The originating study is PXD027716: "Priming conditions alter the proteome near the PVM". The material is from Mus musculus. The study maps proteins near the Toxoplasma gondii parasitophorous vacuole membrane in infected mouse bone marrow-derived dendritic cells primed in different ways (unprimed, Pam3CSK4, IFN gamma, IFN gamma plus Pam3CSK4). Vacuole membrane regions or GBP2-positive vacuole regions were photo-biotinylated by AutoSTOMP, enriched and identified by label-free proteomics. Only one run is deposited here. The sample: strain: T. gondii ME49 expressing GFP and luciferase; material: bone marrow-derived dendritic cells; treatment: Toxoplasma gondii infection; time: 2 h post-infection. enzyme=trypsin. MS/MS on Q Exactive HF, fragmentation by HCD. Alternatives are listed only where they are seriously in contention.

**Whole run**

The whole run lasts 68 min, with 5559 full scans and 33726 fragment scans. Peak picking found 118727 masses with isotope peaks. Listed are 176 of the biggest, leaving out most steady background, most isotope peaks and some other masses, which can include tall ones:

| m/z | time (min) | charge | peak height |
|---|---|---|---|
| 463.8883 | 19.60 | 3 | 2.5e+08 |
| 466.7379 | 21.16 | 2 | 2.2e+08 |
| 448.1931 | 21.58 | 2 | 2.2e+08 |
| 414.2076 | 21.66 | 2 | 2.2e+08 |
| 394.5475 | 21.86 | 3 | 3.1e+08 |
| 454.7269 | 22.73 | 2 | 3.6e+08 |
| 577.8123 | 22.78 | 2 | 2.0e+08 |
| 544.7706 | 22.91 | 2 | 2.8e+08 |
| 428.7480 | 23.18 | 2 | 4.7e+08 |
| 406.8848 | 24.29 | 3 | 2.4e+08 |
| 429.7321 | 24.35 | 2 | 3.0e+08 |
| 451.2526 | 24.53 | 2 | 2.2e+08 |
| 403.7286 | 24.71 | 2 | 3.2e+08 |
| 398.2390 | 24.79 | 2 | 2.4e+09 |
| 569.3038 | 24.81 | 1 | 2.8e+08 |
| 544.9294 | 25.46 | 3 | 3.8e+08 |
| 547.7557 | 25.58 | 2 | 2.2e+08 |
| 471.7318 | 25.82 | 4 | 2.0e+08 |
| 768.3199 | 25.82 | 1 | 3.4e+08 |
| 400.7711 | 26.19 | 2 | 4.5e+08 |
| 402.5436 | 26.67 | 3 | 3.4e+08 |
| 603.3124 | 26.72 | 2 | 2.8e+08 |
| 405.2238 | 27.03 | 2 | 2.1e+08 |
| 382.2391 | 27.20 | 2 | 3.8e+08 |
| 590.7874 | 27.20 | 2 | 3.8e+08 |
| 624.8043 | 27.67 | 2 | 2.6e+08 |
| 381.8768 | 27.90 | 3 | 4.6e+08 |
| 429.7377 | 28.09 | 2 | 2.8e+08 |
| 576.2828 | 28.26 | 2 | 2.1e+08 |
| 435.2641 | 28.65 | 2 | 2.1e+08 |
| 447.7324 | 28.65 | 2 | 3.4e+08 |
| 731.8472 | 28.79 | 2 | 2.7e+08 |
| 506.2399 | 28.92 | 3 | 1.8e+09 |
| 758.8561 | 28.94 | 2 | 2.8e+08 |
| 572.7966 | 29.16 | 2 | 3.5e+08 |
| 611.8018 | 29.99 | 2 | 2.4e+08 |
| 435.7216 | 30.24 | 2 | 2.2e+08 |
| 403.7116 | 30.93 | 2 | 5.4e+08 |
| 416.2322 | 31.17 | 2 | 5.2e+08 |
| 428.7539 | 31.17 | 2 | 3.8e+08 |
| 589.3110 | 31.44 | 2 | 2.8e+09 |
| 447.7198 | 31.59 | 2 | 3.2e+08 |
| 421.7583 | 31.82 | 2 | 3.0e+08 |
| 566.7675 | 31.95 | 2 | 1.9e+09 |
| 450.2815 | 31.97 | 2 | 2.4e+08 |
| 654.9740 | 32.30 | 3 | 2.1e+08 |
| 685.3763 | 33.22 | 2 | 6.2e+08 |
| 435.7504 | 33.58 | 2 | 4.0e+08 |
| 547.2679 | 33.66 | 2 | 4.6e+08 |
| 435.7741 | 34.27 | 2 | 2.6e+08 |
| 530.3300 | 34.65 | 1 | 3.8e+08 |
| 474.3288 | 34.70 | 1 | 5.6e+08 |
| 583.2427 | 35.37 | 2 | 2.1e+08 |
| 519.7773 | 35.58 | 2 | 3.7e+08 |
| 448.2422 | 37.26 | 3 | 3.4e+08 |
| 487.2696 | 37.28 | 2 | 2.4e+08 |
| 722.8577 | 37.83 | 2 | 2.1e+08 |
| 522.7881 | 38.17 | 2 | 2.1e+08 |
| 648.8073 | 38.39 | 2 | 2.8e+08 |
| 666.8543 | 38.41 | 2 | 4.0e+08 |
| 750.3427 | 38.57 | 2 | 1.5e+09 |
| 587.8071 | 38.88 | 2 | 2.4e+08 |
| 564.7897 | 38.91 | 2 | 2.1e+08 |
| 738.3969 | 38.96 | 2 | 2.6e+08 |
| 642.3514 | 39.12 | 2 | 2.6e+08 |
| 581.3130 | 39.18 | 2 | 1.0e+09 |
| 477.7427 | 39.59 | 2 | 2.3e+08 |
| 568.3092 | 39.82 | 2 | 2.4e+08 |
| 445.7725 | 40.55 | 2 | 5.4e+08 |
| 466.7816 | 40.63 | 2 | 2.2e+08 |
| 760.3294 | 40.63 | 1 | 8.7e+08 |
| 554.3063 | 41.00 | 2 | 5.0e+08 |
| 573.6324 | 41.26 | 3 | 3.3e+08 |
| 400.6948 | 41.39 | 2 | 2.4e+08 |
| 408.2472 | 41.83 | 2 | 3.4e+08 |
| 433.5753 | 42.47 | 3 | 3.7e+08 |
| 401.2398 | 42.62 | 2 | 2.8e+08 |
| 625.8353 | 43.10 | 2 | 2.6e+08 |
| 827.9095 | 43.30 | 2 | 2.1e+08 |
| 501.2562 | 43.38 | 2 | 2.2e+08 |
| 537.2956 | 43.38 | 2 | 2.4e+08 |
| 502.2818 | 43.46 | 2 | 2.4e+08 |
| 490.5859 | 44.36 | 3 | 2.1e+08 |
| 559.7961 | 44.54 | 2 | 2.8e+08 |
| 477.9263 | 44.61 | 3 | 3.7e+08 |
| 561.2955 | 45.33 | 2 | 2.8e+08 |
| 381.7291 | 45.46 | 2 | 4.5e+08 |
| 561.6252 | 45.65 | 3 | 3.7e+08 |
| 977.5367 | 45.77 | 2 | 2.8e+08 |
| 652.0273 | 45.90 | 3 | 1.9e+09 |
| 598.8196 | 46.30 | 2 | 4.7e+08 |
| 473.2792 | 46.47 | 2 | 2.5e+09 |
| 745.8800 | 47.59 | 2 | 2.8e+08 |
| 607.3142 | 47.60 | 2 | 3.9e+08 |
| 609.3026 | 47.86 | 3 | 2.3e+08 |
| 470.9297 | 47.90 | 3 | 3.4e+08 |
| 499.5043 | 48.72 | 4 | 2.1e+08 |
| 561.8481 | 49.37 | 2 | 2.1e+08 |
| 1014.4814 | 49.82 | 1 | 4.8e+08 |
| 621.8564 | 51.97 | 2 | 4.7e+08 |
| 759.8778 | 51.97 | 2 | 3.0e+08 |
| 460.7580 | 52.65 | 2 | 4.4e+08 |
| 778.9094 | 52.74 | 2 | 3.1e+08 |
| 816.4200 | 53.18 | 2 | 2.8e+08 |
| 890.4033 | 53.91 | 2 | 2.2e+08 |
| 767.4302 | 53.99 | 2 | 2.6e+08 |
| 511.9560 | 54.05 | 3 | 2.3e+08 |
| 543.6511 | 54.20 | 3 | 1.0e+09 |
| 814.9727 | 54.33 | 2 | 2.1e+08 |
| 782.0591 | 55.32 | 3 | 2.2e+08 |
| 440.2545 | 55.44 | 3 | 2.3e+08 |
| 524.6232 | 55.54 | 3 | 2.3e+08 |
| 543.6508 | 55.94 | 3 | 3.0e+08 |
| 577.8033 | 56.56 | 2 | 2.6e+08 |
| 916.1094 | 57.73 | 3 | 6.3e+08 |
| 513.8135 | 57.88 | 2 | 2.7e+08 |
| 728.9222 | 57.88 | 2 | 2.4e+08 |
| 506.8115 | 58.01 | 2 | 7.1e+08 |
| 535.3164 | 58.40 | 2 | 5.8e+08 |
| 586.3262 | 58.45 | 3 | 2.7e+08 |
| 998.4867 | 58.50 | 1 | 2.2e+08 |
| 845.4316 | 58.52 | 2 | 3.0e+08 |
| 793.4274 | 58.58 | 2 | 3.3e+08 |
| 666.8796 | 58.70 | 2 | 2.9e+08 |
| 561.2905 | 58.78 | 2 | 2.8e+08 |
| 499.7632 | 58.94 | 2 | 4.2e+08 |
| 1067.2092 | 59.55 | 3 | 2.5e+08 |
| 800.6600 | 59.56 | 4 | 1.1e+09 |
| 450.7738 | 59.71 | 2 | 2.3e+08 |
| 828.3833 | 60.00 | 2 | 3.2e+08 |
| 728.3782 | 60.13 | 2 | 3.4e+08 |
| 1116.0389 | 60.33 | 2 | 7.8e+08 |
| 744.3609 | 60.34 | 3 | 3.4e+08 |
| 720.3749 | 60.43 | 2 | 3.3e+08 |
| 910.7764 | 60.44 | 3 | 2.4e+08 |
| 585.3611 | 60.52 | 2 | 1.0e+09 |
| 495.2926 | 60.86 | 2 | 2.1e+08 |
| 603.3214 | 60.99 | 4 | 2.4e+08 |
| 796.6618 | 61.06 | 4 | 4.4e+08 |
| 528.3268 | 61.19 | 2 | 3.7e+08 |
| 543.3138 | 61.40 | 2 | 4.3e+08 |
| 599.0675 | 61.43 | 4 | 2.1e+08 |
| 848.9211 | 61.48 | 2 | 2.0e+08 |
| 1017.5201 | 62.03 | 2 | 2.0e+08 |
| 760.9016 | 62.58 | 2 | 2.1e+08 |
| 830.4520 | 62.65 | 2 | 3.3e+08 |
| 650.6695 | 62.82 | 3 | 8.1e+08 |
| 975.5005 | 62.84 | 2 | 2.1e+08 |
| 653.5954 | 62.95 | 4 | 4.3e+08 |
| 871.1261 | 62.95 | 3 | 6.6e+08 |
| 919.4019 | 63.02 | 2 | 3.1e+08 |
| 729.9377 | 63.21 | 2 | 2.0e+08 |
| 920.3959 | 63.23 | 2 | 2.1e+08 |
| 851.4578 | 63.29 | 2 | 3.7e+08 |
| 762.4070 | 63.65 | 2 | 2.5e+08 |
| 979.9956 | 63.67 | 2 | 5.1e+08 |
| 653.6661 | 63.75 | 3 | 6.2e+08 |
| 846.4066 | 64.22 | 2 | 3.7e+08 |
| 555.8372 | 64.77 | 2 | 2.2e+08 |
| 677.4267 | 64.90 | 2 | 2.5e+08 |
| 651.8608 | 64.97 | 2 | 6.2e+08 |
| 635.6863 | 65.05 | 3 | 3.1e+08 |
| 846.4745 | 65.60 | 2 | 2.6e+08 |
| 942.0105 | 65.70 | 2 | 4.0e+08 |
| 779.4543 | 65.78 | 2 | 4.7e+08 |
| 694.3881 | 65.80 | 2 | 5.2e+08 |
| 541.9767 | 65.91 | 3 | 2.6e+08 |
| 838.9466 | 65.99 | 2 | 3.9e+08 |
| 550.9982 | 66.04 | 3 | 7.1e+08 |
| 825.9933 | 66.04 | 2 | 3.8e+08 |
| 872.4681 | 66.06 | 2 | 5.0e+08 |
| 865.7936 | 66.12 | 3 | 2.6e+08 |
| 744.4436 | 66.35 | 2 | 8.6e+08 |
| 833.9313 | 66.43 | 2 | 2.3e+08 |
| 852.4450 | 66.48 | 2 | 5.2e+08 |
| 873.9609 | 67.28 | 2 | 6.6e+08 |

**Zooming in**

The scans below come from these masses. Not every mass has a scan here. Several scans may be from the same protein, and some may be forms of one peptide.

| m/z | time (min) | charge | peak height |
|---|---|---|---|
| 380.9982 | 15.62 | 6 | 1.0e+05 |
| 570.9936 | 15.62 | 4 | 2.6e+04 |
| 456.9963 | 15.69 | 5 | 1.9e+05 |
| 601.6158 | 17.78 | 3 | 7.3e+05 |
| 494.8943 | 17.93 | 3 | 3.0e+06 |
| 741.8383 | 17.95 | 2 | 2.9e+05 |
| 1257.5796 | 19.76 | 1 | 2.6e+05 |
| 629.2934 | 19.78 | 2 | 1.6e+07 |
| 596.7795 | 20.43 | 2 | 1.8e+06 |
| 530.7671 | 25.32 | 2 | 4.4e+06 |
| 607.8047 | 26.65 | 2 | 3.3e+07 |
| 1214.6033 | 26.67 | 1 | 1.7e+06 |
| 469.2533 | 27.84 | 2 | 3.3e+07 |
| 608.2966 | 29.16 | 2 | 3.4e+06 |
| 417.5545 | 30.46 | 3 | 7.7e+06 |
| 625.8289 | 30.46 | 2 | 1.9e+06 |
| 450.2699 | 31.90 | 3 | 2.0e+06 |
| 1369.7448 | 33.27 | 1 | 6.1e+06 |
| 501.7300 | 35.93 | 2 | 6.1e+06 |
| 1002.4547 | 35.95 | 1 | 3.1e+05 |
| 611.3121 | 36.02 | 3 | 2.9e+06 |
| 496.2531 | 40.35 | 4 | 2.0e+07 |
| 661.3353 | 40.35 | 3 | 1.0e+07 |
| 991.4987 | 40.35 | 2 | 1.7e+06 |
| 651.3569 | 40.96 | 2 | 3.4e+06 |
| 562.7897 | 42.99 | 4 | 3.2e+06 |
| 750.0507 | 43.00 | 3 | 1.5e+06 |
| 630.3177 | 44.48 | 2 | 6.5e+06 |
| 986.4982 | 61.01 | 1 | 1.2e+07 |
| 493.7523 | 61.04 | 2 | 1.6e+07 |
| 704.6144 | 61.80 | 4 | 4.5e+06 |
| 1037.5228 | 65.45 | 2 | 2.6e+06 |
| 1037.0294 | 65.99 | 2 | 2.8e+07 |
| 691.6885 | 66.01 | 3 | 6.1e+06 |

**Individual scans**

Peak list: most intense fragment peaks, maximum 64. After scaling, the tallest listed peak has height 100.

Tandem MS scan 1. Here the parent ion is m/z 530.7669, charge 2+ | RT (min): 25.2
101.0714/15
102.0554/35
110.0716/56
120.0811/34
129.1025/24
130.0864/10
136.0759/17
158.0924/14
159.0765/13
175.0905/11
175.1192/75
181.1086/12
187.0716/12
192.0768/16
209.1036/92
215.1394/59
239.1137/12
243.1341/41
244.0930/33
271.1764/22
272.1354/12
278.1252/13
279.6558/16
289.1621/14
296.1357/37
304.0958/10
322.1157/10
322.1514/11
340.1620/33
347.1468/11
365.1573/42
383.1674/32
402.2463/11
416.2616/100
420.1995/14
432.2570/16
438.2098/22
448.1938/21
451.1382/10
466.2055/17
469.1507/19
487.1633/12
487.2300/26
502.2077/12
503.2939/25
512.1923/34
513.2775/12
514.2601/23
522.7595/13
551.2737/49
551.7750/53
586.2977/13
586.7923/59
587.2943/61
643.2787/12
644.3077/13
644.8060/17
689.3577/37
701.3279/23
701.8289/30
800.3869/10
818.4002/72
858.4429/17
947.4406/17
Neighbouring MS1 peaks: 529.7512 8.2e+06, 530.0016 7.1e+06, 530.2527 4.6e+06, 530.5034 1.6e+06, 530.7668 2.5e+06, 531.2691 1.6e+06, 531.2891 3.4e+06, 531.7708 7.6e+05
Ions assigned:
175.1192  y1
432.2570  y4
503.2939  y5
689.3577  y7
818.4002  y8
947.4406  y9
243.1341  b2
158.0924  y1-NH3
271.1764  y2-NH3
800.3869  y8-H2O
215.1394  a2
102.0554  imm. E
Candidate sequences:
1. LEEGEASGLR | near certain, 99%

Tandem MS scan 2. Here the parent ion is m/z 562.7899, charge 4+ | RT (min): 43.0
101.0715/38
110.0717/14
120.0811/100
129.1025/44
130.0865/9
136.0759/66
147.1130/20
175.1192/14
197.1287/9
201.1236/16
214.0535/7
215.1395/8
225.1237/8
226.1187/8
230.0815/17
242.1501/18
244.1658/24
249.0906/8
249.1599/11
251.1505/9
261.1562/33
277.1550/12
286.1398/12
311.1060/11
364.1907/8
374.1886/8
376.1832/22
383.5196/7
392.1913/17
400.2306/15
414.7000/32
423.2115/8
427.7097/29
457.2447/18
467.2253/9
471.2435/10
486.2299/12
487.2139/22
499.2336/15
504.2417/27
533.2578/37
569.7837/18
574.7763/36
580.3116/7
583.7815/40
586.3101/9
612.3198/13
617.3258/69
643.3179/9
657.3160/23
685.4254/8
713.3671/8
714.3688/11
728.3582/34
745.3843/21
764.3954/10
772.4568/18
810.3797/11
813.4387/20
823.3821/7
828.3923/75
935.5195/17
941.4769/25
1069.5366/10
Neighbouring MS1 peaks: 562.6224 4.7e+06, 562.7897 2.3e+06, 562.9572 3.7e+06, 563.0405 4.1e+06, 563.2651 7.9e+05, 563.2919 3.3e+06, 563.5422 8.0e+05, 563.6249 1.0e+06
Ions assigned:
147.1130  y1
244.1658  y2
685.4254  y6
772.4568  y7
935.5195  y8
392.1913  b6^2
427.7097  b7^2
533.2578  b9^2
583.7815  b10^2
657.3160  b11^2
129.1025  y1-H2O
130.0865  y1-NH3
574.7763  b10-H2O^2
101.0715  imm. Q
120.0811  imm. F
136.0759  imm. Y
Candidate sequences:
1. RRPEEDAPNTFYSTVQIPK | near certain, 99%

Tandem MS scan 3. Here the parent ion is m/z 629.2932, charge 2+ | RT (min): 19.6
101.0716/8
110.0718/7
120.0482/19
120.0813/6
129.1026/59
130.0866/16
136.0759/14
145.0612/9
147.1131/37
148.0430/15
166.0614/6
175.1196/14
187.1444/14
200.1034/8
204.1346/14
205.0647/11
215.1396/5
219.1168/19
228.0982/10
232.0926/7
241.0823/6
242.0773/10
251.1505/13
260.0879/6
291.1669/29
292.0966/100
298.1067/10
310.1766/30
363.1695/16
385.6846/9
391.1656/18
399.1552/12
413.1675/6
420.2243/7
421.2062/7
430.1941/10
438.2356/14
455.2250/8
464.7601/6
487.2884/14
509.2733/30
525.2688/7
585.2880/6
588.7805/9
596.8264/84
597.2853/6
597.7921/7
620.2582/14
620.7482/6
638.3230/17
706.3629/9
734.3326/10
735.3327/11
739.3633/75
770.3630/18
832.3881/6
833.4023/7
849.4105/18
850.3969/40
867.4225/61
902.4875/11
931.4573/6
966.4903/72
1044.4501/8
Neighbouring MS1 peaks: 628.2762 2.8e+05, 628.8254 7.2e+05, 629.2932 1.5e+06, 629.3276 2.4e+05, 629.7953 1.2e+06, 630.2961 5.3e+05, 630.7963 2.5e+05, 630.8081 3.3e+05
Ions assigned:
147.1131  y1
310.1766  y2
438.2356  y3
509.2733  y4
739.3633  y6
867.4225  y7
966.4903  y8
145.0612  b2
292.0966  b3
391.1656  b4
129.1026  y1-H2O
130.0866  y1-NH3
420.2243  y3-H2O
421.2062  y3-NH3
849.4105  y7-H2O
850.3969  y7-NH3
228.0982  b3-CH4SO
455.2250  b5-CH4SO
363.1695  a4
200.1034  internal AQ
205.0647  internal GM[+15.9949]
430.1941  internal QTEA
101.0716  imm. Q
136.0759  imm. Y
Candidate sequences:
1. SGM[+15.9949]VQTEAQYK | near certain, 99%

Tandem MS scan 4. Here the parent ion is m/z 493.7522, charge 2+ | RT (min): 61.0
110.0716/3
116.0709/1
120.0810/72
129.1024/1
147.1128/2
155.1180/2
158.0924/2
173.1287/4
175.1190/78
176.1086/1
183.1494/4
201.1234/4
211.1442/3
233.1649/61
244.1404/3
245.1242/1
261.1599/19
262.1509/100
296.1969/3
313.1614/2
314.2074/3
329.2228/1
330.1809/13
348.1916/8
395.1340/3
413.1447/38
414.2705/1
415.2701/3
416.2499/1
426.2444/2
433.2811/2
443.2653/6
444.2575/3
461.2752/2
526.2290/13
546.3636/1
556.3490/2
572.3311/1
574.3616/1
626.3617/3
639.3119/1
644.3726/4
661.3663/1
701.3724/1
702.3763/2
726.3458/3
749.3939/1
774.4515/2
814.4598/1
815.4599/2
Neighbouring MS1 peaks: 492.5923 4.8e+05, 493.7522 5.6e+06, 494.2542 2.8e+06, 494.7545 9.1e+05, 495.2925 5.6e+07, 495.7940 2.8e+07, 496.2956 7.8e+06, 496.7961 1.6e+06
Ions assigned:
147.1128  y1
261.1599  y2
348.1916  y3
461.2752  y4
526.2290  b4
639.3119  b5
726.3458  b6
129.1024  y1-H2O
330.1809  y3-H2O
443.2653  y4-H2O
Candidate sequences:
1. QYAYLSNK | very likely, 90%

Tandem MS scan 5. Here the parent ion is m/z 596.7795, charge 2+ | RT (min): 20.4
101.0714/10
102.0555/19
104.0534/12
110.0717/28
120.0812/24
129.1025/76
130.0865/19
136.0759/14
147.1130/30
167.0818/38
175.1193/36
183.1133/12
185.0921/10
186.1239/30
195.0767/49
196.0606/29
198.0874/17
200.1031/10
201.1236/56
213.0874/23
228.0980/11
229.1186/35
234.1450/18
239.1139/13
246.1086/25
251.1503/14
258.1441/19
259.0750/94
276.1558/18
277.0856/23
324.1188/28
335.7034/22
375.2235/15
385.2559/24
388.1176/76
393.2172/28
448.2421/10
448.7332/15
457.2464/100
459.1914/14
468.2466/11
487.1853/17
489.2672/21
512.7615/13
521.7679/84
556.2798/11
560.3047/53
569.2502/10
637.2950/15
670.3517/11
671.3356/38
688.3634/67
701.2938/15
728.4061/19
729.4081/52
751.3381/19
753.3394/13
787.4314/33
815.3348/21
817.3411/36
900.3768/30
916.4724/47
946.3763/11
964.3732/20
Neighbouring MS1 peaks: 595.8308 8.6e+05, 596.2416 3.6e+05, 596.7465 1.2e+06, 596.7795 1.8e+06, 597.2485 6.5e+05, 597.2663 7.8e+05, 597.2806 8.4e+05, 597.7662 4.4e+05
Ions assigned:
147.1130  y1
276.1558  y2
375.2235  y3
489.2672  y4
560.3047  y5
688.3634  y6
787.4314  y7
916.4724  y8
277.0856  b2
129.1025  y1-H2O
130.0865  y1-NH3
258.1441  y2-H2O
670.3517  y6-H2O
671.3356  y6-NH3
213.0874  b2-CH4SO
259.0750  b2-H2O
388.1176  b3-H2O
487.1853  b4-H2O
900.3768  b8-NH3
102.0555  a1
101.0714  imm. Q
104.0534  imm. M
Candidate sequences:
1. EM[+15.9949]EVQANVEK | near certain, 99%

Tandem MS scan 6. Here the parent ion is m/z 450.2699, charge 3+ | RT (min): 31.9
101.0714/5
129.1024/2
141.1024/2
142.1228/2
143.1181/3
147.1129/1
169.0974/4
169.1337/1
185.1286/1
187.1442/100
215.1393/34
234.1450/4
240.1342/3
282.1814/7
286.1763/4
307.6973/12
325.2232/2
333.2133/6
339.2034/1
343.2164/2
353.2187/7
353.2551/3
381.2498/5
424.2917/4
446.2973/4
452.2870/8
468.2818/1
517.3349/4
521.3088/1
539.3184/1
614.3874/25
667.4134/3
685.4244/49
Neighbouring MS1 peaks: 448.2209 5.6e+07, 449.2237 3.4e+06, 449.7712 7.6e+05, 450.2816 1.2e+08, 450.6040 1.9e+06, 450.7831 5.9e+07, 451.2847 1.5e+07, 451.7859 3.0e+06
Ions assigned:
539.3184  b11^2
Candidate sequences:
1. SPSSLPAKPLVPR | toss-up, 50%
2. LSVKDRLGFVSK | long shot, 15%
3. other | long shot, 35%
Different peptides fit this precursor.
Probably co-isolated: TIAPALVSK/2 at m/z 450.28, with y1 147.1129, b2 215.1393, y2 234.1450, b3 286.1763, y3 333.2133, y4 446.2973, y5 517.3349, y6 614.3874, y7 685.4244

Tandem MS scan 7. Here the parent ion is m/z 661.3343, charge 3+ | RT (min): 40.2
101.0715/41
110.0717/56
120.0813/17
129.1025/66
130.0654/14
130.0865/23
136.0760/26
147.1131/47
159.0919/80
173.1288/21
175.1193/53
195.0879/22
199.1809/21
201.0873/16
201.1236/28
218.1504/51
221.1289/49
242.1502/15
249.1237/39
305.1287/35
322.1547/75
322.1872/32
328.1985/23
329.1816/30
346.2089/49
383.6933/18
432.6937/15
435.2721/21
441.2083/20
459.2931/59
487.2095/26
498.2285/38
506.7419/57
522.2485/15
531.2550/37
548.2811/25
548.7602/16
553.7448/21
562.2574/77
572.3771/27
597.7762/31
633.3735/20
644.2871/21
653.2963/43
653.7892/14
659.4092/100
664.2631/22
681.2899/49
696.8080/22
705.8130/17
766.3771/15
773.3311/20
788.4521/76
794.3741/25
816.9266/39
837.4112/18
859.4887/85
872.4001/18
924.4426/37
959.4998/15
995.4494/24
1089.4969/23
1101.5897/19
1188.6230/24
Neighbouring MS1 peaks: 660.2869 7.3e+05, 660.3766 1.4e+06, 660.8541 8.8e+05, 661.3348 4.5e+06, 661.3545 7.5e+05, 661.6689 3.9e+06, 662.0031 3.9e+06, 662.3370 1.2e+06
Ions assigned:
147.1131  y1
218.1504  y2
346.2089  y3
459.2931  y4
572.3771  y5
659.4092  y6
788.4521  y7
859.4887  y8
1101.5897  y11
1188.6230  y12
816.9266  y16^2
487.2095  b3
681.2899  b5
794.3741  b6
441.2083  b7^2
995.4494  b9
498.2285  b9^2
562.2574  b10^2
597.7762  b11^2
705.8130  b13^2
129.1025  y1-H2O
130.0865  y1-NH3
201.1236  y2-NH3
328.1985  y3-H2O
329.1816  y3-NH3
553.7448  b10-NH3^2
653.2963  b12-H2O^2
653.7892  b12-NH3^2
696.8080  b13-H2O^2
322.1547  a2
766.3771  a6
195.0879  internal HG
201.0873  internal AE
242.1502  internal LQ
101.0715  imm. Q
110.0717  imm. H
136.0760  imm. Y
159.0919  imm. W
Candidate sequences:
1. WYHGHISGGQAESLLQAK | near certain, 99%

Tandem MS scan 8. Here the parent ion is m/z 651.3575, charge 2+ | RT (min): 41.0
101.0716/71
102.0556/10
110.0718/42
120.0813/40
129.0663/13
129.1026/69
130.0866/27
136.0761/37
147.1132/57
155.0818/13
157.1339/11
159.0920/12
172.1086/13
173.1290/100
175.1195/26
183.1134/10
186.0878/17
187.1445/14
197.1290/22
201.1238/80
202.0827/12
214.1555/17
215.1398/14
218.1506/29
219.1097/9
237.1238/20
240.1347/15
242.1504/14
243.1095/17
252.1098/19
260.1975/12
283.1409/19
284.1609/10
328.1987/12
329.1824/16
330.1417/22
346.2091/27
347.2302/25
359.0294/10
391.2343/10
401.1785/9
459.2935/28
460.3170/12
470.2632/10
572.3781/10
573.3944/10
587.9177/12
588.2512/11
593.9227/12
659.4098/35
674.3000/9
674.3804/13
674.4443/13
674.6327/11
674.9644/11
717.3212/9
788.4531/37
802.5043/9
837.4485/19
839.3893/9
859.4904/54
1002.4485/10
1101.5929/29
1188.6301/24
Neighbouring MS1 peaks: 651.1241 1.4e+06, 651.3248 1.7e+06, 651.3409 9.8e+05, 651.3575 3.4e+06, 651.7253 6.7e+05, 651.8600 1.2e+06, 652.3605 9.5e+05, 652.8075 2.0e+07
Against scan 7, this peptide measures about 680.28 Da lighter. The peaks in common include that scan's y3, y4, y5, y6, y7, y8, y11 and y12.
Ions assigned:
147.1132  y1
218.1506  y2
346.2091  y3
459.2935  y4
572.3781  y5
659.4098  y6
788.4531  y7
859.4904  y8
1101.5929  y11
1188.6301  y12
201.1238  b2
129.1026  y1-H2O
130.0866  y1-NH3
328.1987  y3-H2O
329.1824  y3-NH3
183.1134  b2-H2O
240.1347  b3-H2O
173.1290  a2
186.0878  internal GQ
202.0827  internal SGG
214.1555  internal LQ-CO
242.1504  internal LQ
243.1095  internal GGQ
330.1417  internal SGGQ
101.0716  imm. Q
102.0556  imm. E
Candidate sequences:
1. ISGGQAESLLQAK | near certain, 99%

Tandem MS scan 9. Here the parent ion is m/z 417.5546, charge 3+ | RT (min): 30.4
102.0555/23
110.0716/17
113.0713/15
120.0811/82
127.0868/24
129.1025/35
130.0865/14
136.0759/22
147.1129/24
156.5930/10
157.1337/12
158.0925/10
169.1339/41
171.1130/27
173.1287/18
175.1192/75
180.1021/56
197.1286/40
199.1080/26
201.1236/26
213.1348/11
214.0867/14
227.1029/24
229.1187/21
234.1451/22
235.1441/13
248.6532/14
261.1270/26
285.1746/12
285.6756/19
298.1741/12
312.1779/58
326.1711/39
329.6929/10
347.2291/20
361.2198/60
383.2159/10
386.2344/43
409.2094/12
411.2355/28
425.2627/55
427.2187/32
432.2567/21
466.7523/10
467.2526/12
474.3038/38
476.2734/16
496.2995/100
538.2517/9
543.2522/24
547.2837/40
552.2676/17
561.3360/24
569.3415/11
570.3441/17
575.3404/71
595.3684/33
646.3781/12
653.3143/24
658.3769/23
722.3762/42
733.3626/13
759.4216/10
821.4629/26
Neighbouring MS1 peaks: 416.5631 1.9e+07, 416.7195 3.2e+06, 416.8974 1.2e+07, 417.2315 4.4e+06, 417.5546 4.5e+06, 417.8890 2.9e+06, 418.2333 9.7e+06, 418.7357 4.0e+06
Ions assigned:
175.1192  y1
361.2198  y3
474.3038  y4
561.3360  y5
543.2522  b5
158.0925  y1-NH3
113.0713  b2-H2O^2
120.0811  imm. F
Candidate sequences:
1. KNQGDFSLSVR | near certain, 99%

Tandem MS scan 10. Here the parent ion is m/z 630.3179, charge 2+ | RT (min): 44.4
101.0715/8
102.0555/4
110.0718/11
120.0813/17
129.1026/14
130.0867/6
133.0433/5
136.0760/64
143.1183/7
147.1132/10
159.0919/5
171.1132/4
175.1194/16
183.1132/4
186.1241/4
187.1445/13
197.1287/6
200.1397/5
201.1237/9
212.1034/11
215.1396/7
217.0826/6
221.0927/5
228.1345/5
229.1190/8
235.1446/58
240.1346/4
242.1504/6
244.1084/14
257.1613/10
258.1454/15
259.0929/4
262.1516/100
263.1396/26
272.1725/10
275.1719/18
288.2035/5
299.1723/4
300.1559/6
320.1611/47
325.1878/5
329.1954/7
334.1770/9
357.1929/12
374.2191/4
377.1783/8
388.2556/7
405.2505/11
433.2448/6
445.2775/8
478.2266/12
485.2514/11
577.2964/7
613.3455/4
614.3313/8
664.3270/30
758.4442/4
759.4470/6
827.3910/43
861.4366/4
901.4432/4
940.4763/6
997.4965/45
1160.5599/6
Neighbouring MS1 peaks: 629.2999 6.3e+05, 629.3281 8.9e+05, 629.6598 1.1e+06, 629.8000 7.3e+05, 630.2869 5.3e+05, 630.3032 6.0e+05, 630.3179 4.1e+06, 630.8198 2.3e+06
Ions assigned:
175.1194  y1
262.1516  y2
377.1783  y3
478.2266  y4
577.2964  y5
664.3270  y6
827.3910  y7
940.4763  y8
997.4965  y9
1160.5599  y10
263.1396  b2
320.1611  b3
433.2448  b4
235.1446  a2
405.2505  a4
143.1183  internal GL-CO
171.1132  internal GL
183.1132  internal VT-H2O
201.1237  internal VT
217.0826  internal TN[+0.9840]
221.0927  internal YG
334.1770  internal YGL
136.0760  imm. Y
Candidate sequences:
1. VYGLYSVTN[+0.9840]SR | near certain, 99%

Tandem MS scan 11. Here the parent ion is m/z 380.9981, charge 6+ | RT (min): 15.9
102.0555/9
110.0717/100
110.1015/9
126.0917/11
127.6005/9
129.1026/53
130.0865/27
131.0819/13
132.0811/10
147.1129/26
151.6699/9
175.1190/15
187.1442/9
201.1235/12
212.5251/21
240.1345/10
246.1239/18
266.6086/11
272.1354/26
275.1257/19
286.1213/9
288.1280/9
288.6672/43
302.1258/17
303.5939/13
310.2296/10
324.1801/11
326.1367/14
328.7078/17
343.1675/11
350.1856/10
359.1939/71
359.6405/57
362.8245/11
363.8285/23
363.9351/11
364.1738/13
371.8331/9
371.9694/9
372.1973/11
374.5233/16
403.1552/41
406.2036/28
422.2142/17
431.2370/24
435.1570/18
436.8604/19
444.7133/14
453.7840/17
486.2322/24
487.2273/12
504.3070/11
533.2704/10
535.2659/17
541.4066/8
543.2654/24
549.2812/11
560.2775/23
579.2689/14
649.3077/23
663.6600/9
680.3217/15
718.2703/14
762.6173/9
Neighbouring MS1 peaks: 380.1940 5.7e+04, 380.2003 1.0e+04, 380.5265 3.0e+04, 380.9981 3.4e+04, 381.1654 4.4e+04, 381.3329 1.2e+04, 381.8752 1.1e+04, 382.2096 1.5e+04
Ions assigned:
175.1190  y1
406.2036  y4
543.2654  y5
272.1354  y5^2
680.3217  y6
444.7133  y8^2
436.8604  y11^3
275.1257  b2
435.1570  b3
266.6086  b4^2
302.1258  b5^2
718.2703  b6
359.6405  b6^2
403.1552  b7^2
110.0717  imm. H
Candidate sequences:
1. HHC[+57.0215]PADSPASWM[+15.9949]HAHHGSSR | near certain, 99%

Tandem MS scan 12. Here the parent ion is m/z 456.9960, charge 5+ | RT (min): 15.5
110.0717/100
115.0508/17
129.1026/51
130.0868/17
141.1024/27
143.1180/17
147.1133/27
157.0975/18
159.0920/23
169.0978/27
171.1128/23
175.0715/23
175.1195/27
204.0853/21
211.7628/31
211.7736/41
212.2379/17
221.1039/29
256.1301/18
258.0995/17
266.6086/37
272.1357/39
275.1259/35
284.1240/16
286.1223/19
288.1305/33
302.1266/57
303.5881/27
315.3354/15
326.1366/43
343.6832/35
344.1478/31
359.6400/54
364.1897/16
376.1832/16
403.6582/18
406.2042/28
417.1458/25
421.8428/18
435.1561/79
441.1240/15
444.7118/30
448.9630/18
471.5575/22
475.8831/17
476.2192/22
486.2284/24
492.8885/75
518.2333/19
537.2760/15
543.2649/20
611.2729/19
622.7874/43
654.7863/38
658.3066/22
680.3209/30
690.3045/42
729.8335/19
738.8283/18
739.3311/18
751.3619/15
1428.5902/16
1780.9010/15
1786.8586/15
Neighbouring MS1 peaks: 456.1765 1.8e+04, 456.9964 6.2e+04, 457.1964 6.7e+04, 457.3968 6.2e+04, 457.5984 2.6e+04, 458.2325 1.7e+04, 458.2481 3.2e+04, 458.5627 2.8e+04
The same neutral mass as scan 11, in a different charge state and at about the same time. Recurring here: scan 11's b5^2, b6^2, y1, y4, y5, y5^2, y6 and y8^2.
Ions assigned:
175.1195  y1
406.2042  y4
543.2649  y5
272.1357  y5^2
680.3209  y6
751.3619  y7
376.1832  y7^2
444.7118  y8^2
518.2333  y9^2
611.2729  y10^2
654.7863  y11^2
690.3045  y12^2
738.8283  y13^2
492.8885  y13^3
275.1259  b2
435.1561  b3
266.6086  b4^2
302.1266  b5^2
359.6400  b6^2
486.2284  y9-CH4SO^2
622.7874  y11-CH4SO^2
658.3066  y12-CH4SO^2
729.8335  y13-H2O^2
417.1458  b3-H2O
141.1024  internal PA-CO
169.0978  internal PA
175.0715  internal SS
256.1301  internal SPA
284.1240  internal PAD
110.0717  imm. H
159.0920  imm. W
739.3311  y13^2 13C
Candidate sequences:
1. HHC[+57.0215]PADSPASWM[+15.9949]HAHHGSSR | near certain, 99%

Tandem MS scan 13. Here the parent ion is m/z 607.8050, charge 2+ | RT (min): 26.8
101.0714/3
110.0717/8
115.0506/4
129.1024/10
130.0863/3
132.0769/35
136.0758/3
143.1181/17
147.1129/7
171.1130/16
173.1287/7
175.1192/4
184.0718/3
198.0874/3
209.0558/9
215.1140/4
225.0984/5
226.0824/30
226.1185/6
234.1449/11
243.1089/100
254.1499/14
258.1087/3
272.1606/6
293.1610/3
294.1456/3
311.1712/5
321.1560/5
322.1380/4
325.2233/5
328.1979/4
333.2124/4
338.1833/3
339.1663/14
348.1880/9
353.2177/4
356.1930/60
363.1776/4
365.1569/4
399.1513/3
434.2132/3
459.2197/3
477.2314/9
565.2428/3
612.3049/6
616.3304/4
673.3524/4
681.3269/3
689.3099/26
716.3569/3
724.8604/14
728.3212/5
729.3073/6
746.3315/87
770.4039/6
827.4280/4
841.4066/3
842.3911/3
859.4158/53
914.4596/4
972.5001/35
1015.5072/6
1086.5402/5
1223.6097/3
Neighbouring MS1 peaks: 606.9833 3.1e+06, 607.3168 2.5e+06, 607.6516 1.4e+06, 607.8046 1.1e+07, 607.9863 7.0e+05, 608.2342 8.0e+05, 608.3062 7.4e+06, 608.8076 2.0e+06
Ions assigned:
147.1129  y1
234.1449  y2
348.1880  y3
477.2314  y4
689.3099  y6
746.3315  y7
859.4158  y8
972.5001  y9
243.1089  b2
356.1930  b3
129.1024  y1-H2O
130.0863  y1-NH3
459.2197  y4-H2O
728.3212  y7-H2O
729.3073  y7-NH3
365.1569  y7-NH3^2
841.4066  y8-H2O
842.3911  y8-NH3
225.0984  b2-H2O
226.0824  b2-NH3
338.1833  b3-H2O
339.1663  b3-NH3
215.1140  a2
328.1979  a3
399.1513  internal GPDE
101.0714  imm. Q
Candidate sequences:
1. NQLLGPDENSK | near certain, 99%
Probably co-isolated: VATVPQHATSGPGPADVSK/3 at m/z 606.98, with b2 171.1130, b3 272.1606, y3 333.2124, y6 616.3304, y7 673.3524, y8 770.4039, y9 827.4280, y10 914.4596, y11 1015.5072, y12 1086.5402, y13 1223.6097

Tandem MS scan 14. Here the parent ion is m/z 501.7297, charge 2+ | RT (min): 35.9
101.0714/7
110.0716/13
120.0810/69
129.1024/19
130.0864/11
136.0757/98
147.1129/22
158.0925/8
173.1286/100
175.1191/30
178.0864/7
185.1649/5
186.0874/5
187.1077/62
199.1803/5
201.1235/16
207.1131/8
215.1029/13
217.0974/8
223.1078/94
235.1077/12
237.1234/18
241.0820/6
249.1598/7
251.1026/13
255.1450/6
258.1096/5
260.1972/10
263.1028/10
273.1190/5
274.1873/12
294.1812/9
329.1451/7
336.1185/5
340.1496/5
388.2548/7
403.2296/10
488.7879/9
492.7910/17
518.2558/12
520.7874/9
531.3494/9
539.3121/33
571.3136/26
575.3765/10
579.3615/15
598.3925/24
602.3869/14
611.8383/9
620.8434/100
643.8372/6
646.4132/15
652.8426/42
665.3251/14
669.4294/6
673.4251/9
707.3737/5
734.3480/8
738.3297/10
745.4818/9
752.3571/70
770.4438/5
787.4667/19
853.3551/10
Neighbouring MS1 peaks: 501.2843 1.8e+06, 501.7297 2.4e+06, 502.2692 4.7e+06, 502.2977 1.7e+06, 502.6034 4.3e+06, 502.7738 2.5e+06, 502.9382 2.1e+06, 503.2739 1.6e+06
Ions assigned:
175.1191  y1
274.1873  y2
403.2296  y3
518.2558  y4
665.3251  y5
752.3571  y6
251.1026  b2
158.0925  y1-NH3
734.3480  y6-H2O
223.1078  a2
120.0810  imm. F
136.0757  imm. Y
Candidate sequences:
1. SYSFDEVR | near certain, 99%

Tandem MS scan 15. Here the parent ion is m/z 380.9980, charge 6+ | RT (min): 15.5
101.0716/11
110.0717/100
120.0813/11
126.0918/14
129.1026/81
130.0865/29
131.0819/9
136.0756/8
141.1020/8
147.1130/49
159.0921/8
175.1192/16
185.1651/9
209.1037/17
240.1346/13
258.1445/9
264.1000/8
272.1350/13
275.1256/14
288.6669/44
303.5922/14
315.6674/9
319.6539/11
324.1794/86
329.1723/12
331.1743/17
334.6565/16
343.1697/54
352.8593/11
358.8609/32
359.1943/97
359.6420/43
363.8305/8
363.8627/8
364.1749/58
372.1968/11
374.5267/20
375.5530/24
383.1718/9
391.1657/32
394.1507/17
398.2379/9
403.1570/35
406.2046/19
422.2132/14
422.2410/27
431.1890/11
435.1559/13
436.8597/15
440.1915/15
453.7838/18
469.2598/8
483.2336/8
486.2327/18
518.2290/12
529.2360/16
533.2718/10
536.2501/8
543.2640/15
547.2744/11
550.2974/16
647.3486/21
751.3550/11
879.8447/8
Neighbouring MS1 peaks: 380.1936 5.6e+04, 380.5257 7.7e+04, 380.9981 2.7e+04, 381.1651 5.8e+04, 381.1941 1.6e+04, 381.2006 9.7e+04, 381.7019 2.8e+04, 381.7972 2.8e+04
The same precursor as scan 11 and at about the same time. Recurring here: that scan's b3, b6^2, b7^2, y1, y4, y5, y5^2 and y11^3.
Ions assigned:
175.1192  y1
406.2046  y4
543.2640  y5
272.1350  y5^2
751.3550  y7
518.2290  y9^2
436.8597  y11^3
275.1256  b2
435.1559  b3
359.6420  b6^2
403.1570  b7^2
331.1743  y3-H2O
486.2327  y9-CH4SO^2
394.1507  b7-H2O^2
110.0717  imm. H
159.0921  imm. W
Candidate sequences:
1. HHC[+57.0215]PADSPASWM[+15.9949]HAHHGSSR | near certain, 99%

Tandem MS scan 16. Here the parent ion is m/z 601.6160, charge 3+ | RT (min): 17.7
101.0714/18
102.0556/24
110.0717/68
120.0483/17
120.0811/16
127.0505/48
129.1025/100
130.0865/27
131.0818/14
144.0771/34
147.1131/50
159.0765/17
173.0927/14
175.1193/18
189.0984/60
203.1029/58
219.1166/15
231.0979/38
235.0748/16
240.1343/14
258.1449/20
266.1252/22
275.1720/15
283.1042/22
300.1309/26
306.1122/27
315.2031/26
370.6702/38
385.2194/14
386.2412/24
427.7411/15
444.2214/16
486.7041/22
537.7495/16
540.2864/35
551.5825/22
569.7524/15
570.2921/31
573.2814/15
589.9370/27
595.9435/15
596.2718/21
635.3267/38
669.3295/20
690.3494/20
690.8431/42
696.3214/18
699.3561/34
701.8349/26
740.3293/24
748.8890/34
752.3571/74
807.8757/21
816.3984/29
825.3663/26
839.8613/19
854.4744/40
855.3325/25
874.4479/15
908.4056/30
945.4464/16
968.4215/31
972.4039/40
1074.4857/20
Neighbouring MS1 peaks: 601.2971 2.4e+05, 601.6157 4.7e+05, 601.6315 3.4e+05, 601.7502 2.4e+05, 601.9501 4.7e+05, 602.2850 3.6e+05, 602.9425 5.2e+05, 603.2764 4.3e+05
Ions assigned: -
Candidate sequences: no confident match

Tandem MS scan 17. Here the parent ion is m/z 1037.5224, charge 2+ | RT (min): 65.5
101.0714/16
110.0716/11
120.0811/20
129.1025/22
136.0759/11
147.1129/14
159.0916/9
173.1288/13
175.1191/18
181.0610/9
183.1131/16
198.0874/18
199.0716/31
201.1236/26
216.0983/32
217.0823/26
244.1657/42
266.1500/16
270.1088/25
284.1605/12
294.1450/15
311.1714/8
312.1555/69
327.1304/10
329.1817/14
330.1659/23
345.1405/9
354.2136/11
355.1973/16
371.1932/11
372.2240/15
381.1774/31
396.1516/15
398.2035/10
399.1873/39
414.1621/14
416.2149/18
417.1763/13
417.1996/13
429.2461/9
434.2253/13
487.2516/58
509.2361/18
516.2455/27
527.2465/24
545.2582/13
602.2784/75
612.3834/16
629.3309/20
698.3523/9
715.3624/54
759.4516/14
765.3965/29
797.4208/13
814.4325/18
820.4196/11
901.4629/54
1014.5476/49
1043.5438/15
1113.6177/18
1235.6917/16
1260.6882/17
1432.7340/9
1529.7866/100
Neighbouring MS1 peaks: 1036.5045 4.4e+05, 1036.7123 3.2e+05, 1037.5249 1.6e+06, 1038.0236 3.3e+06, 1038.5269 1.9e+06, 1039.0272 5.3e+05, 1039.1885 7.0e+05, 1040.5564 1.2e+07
Ions assigned:
147.1129  y1
244.1657  y2
372.2240  y3
487.2516  y4
602.2784  y5
715.3624  y6
814.4325  y7
901.4629  y8
1014.5476  y9
1113.6177  y10
1260.6882  y11
1432.7340  y13
1529.7866  y14
765.3965  y14^2
217.0823  b2
330.1659  b3
417.1996  b4
545.2582  b5
129.1025  y1-H2O
354.2136  y3-H2O
355.1973  y3-NH3
820.4196  y15-H2O^2
199.0716  b2-H2O
312.1555  b3-H2O
399.1873  b4-H2O
527.2465  b5-H2O
173.1288  internal SL-CO
183.1131  internal SL-H2O
198.0874  internal SQ-H2O
201.1236  internal SL
216.0983  internal SQ
270.1088  internal PGD
311.1714  internal LSQ-H2O
329.1817  internal LSQ
416.2149  internal SLSQ
417.1763  internal PGDF
516.2455  internal PGDFV
629.3309  internal PGDFVL
101.0714  imm. Q
120.0811  imm. F
Candidate sequences:
1. ESLSQPGDFVLSVLN[+0.9840]DQPK | near certain, 99%

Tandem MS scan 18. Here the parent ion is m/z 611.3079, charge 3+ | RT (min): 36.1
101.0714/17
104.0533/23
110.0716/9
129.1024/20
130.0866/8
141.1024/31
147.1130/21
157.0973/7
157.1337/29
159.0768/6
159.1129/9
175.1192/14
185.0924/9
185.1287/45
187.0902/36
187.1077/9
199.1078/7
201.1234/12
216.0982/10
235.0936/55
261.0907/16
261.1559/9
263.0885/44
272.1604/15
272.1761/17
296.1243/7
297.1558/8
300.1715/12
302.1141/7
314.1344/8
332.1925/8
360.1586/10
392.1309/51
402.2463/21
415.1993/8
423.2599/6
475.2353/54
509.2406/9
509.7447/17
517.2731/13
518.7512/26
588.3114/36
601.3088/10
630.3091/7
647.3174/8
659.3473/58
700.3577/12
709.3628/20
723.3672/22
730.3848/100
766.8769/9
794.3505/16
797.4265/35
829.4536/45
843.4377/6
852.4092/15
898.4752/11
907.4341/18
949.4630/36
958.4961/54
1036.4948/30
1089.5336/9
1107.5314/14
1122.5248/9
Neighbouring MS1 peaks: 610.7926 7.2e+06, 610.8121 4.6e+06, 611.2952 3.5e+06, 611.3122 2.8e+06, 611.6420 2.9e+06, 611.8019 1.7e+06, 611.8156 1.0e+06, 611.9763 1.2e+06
Ions assigned:
175.1192  y1
402.2463  y3
517.2731  y4
588.3114  y5
659.3473  y6
730.3848  y7
829.4536  y8
958.4961  y9
1089.5336  y10
159.0768  a2
272.1604  a3
360.1586  internal MEV
392.1309  internal MME
101.0714  imm. Q
104.0533  imm. M
Candidate sequences:
1. GEIRRMMEVAAADVQR | very likely, 85%
2. other | long shot, 15%
Probably co-isolated: IASPEGQDYLK/2 at m/z 610.81, with y1 147.1130, b2 185.1287, y3 423.2599, y6 723.3672, y7 852.4092, y8 949.4630, y9 1036.4948, y10 1107.5314

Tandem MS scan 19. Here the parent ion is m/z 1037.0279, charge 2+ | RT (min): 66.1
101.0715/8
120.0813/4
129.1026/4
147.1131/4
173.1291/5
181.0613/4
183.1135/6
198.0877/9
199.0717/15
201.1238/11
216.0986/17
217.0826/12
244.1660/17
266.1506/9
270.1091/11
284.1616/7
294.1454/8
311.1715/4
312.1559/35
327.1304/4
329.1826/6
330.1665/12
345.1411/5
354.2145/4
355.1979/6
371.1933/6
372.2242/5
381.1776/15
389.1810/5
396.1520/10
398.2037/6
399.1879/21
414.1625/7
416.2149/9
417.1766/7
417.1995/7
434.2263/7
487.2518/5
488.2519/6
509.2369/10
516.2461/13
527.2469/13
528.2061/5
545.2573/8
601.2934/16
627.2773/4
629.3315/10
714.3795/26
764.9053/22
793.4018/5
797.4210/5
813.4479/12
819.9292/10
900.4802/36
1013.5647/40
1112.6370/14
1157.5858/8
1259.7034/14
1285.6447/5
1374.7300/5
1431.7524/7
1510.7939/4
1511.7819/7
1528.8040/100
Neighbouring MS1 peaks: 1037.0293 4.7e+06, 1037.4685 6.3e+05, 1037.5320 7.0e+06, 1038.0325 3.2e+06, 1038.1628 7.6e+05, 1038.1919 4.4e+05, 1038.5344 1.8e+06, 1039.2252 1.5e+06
Compared with scan 17, this peptide measures about 0.99 Da lighter. The peaks in common include scan 17's b2, b3, b4, b5, y1, y2, y3 and y4. Shifted by that mass: scan 17's y5 to 601.2934, y6 to 714.3795, y7 to 813.4479, y8 to 900.4802, y9 to 1013.5647.
Ions assigned:
147.1131  y1
244.1660  y2
372.2242  y3
487.2518  y4
601.2934  y5
714.3795  y6
813.4479  y7
900.4802  y8
1013.5647  y9
1112.6370  y10
1259.7034  y11
1374.7300  y12
1431.7524  y13
1528.8040  y14
764.9053  y14^2
217.0826  b2
330.1665  b3
417.1995  b4
545.2573  b5
129.1026  y1-H2O
354.2145  y3-H2O
355.1979  y3-NH3
1510.7939  y14-H2O
1511.7819  y14-NH3
819.9292  y15-H2O^2
199.0717  b2-H2O
312.1559  b3-H2O
399.1879  b4-H2O
527.2469  b5-H2O
173.1291  internal SL-CO
183.1135  internal SL-H2O
198.0877  internal SQ-H2O
201.1238  internal SL
216.0986  internal SQ
270.1091  internal PGD
311.1715  internal LSQ-H2O
329.1826  internal LSQ
416.2149  internal SLSQ
417.1766  internal PGDF
516.2461  internal PGDFV
629.3315  internal PGDFVL
101.0715  imm. Q
120.0813  imm. F
Candidate sequences:
1. ESLSQPGDFVLSVLNDQPK | near certain, 99%

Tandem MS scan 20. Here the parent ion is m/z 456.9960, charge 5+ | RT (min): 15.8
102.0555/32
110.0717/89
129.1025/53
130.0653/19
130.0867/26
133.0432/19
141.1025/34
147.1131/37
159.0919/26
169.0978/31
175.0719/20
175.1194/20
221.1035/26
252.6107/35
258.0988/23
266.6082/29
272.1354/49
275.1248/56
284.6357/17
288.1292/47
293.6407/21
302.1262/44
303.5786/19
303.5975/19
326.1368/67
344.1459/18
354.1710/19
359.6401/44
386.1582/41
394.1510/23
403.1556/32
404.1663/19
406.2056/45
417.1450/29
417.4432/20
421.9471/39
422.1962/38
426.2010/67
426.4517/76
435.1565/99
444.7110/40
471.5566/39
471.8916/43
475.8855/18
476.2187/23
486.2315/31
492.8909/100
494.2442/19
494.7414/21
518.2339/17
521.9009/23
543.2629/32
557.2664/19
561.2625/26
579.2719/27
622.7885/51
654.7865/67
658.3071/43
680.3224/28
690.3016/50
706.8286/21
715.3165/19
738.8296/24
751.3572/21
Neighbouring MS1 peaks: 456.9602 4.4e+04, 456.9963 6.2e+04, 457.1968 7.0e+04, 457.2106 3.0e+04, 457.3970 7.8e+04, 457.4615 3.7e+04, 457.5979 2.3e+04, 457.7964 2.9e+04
The same precursor as scan 12 and at about the same time. Recurring here: scan 12's y6, y7, y8^2, y9^2, y11^2, y12^2, y13^2 and y13^3.
Ions assigned:
175.1194  y1
406.2056  y4
543.2629  y5
272.1354  y5^2
680.3224  y6
751.3572  y7
444.7110  y8^2
518.2339  y9^2
654.7865  y11^2
690.3016  y12^2
738.8296  y13^2
492.8909  y13^3
521.9009  y14^3
275.1248  b2
435.1565  b3
266.6082  b4^2
302.1262  b5^2
359.6401  b6^2
403.1556  b7^2
486.2315  y9-CH4SO^2
622.7885  y11-CH4SO^2
658.3071  y12-CH4SO^2
706.8286  y13-CH4SO^2
417.1450  b3-H2O
394.1510  b7-H2O^2
141.1025  internal PA-CO
169.0978  internal PA
175.0719  internal SS
110.0717  imm. H
133.0432  imm. C(cam)
159.0919  imm. W
Candidate sequences:
1. HHC[+57.0215]PADSPASWM[+15.9949]HAHHGSSR | near certain, 99%

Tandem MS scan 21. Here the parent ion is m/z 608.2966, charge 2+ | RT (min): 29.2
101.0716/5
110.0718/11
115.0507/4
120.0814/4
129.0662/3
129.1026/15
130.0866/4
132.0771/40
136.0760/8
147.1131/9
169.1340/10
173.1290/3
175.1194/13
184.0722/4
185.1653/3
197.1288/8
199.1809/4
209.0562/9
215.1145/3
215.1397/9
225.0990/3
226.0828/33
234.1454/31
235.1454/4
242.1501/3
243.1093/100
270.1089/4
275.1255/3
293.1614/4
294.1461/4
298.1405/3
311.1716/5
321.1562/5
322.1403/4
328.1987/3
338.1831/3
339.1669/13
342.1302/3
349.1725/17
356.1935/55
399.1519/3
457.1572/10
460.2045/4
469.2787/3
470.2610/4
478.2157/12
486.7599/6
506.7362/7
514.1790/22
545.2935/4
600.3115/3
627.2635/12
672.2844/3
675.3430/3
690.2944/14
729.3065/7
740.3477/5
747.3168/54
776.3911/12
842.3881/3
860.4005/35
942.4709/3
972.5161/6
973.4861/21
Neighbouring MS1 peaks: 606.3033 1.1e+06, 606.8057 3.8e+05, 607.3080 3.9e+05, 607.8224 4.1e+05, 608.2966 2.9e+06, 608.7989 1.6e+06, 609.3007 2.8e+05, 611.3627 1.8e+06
Relative to scan 13, the neutral mass is about 0.98 Da heavier. The peaks in common include that scan's b2, b3, y1 and y2. Moved by the same mass: that scan's y3 to 349.1725, y4 to 478.2157, y6 to 690.2944, y7 to 747.3168, y8 to 860.4005.
Ions assigned:
147.1131  y1
234.1454  y2
349.1725  y3
478.2157  y4
690.2944  y6
747.3168  y7
860.4005  y8
973.4861  y9
243.1093  b2
356.1935  b3
469.2787  b4
129.1026  y1-H2O
130.0866  y1-NH3
460.2045  y4-H2O
672.2844  y6-H2O
729.3065  y7-H2O
842.3881  y8-H2O
225.0990  b2-H2O
226.0828  b2-NH3
338.1831  b3-H2O
339.1669  b3-NH3
215.1145  a2
328.1987  a3
242.1501  internal QL
270.1089  internal GPD
342.1302  internal PDE
399.1519  internal GPDE
457.1572  internal PDEN[+0.9840]
101.0716  imm. Q
Candidate sequences:
1. NQLLGPDEN[+0.9840]SK | near certain, 99%

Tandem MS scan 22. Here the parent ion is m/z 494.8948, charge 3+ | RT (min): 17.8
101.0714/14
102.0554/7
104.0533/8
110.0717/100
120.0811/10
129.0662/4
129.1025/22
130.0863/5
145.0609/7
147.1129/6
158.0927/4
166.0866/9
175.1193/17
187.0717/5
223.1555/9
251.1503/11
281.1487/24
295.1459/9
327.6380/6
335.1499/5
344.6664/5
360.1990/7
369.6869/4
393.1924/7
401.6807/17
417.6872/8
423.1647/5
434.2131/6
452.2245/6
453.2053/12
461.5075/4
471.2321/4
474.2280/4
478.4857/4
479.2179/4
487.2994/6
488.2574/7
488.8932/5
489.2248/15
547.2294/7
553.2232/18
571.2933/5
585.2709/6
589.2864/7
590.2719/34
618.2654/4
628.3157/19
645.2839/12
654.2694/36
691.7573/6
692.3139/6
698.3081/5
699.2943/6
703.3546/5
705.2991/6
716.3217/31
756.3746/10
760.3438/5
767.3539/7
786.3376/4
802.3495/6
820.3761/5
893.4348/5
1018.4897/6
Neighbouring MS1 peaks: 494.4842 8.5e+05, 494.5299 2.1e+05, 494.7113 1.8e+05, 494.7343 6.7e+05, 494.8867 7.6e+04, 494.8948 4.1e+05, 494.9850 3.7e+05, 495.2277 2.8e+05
Ions assigned:
175.1193  y1
393.1924  y3
553.2232  y4
654.2694  y5
327.6380  y5^2
767.3539  y6
145.0609  b2
645.2839  b6
716.3217  b7
158.0927  y1-NH3
489.2248  y4-CH4SO
590.2719  y5-CH4SO
703.3546  y6-CH4SO
820.3761  y7-H2O
699.2943  b7-NH3
488.8932  p-H2O^3
101.0714  imm. Q
102.0554  imm. E
104.0533  imm. M
Candidate sequences:
1. SGEKDQALTC[+57.0215]M[+15.9949]AR | near certain, 99%
Probably co-isolated: HLNSHMNALHQGM[+15.9949]QANR/4 at m/z 494.48, with b2 251.1503, y3 360.1990, b4 452.2245, y4 488.2574, b5 589.2864, y6 692.3139, b9 1018.4897

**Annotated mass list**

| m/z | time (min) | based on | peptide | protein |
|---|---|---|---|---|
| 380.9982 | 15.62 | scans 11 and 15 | HHC[+57.0215]PADSPASWM[+15.9949]HAHHGSSR | Plxna1 |
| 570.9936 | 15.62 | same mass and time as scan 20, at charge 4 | HHC[+57.0215]PADSPASWM[+15.9949]HAHHGSSR | Plxna1 |
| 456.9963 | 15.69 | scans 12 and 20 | HHC[+57.0215]PADSPASWM[+15.9949]HAHHGSSR | Plxna1 |
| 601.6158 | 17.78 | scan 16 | unknown | - |
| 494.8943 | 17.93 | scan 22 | SGEKDQALTC[+57.0215]M[+15.9949]AR | Slamf7 |
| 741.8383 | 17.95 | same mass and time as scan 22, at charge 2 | SGEKDQALTC[+57.0215]M[+15.9949]AR | Slamf7 |
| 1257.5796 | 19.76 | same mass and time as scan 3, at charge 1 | SGM[+15.9949]VQTEAQYK | Ptpn6 |
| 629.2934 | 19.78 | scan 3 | SGM[+15.9949]VQTEAQYK | Ptpn6 |
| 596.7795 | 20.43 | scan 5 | EM[+15.9949]EVQANVEK | Plxna1 |
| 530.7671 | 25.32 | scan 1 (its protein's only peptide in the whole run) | LEEGEASGLR | Cog3 (rests on one peptide) |
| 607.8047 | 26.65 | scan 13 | NQLLGPDENSK | Ptpn6 |
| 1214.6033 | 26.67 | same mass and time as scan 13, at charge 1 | NQLLGPDENSK | Ptpn6 |
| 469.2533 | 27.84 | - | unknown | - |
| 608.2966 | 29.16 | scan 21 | NQLLGPDEN[+0.9840]SK | Ptpn6 |
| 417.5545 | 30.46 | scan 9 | KNQGDFSLSVR | Ptpn6 |
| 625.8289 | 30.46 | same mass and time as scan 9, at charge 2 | KNQGDFSLSVR | Ptpn6 |
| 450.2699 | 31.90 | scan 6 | SPSSLPAKPLVPR (uncertain) | Slamf7, if the peptide is right |
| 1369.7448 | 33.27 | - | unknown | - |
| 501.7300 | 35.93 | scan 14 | SYSFDEVR | Nampt |
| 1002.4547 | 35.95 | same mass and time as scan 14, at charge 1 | SYSFDEVR | Nampt |
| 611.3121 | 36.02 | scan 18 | GEIRRMMEVAAADVQR | - |
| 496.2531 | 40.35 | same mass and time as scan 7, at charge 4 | WYHGHISGGQAESLLQAK | Ptpn6 |
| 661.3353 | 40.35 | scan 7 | WYHGHISGGQAESLLQAK | Ptpn6 |
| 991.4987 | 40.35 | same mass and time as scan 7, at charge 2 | WYHGHISGGQAESLLQAK | Ptpn6 |
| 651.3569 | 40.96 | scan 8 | ISGGQAESLLQAK | Ptpn6 |
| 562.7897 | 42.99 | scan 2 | RRPEEDAPNTFYSTVQIPK | Slamf7 |
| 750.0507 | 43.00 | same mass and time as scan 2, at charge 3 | RRPEEDAPNTFYSTVQIPK | Slamf7 |
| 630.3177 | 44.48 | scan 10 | VYGLYSVTN[+0.9840]SR | Ptpn6 |
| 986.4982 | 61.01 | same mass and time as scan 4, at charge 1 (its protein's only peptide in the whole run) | QYAYLSNK | Zbtb33 (rests on one peptide) |
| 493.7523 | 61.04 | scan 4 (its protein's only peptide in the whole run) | QYAYLSNK | Zbtb33 (rests on one peptide) |
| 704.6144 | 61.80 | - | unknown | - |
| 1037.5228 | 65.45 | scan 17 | ESLSQPGDFVLSVLN[+0.9840]DQPK | Ptpn6 |
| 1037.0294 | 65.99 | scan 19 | ESLSQPGDFVLSVLNDQPK | Ptpn6 |
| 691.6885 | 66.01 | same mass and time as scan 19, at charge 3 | ESLSQPGDFVLSVLNDQPK | Ptpn6 |

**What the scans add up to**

- Scans 2 and 22: 2 peptides of SLAM family member 7 (Slamf7, Q8BHK6). These scans cover residues 183-195 and 291-309 of its 333 residues. Scan 6 may belong here too.
- Scans 3, 7, 8, 9, 10, 13, 17, 19 and 21: 7 peptides of Tyrosine-protein phosphatase non-receptor type 6 (Ptpn6, P29351). These scans cover residues 34-44, 110-127, 137-155, 309-319, 373-383 and 496-506 of its 595 residues.
- Scans 5, 11, 12, 15 and 20: 2 peptides of Plexin-A1 (Plxna1, P70206). These scans cover residues 839-858 and 1342-1351 of its 1894 residues.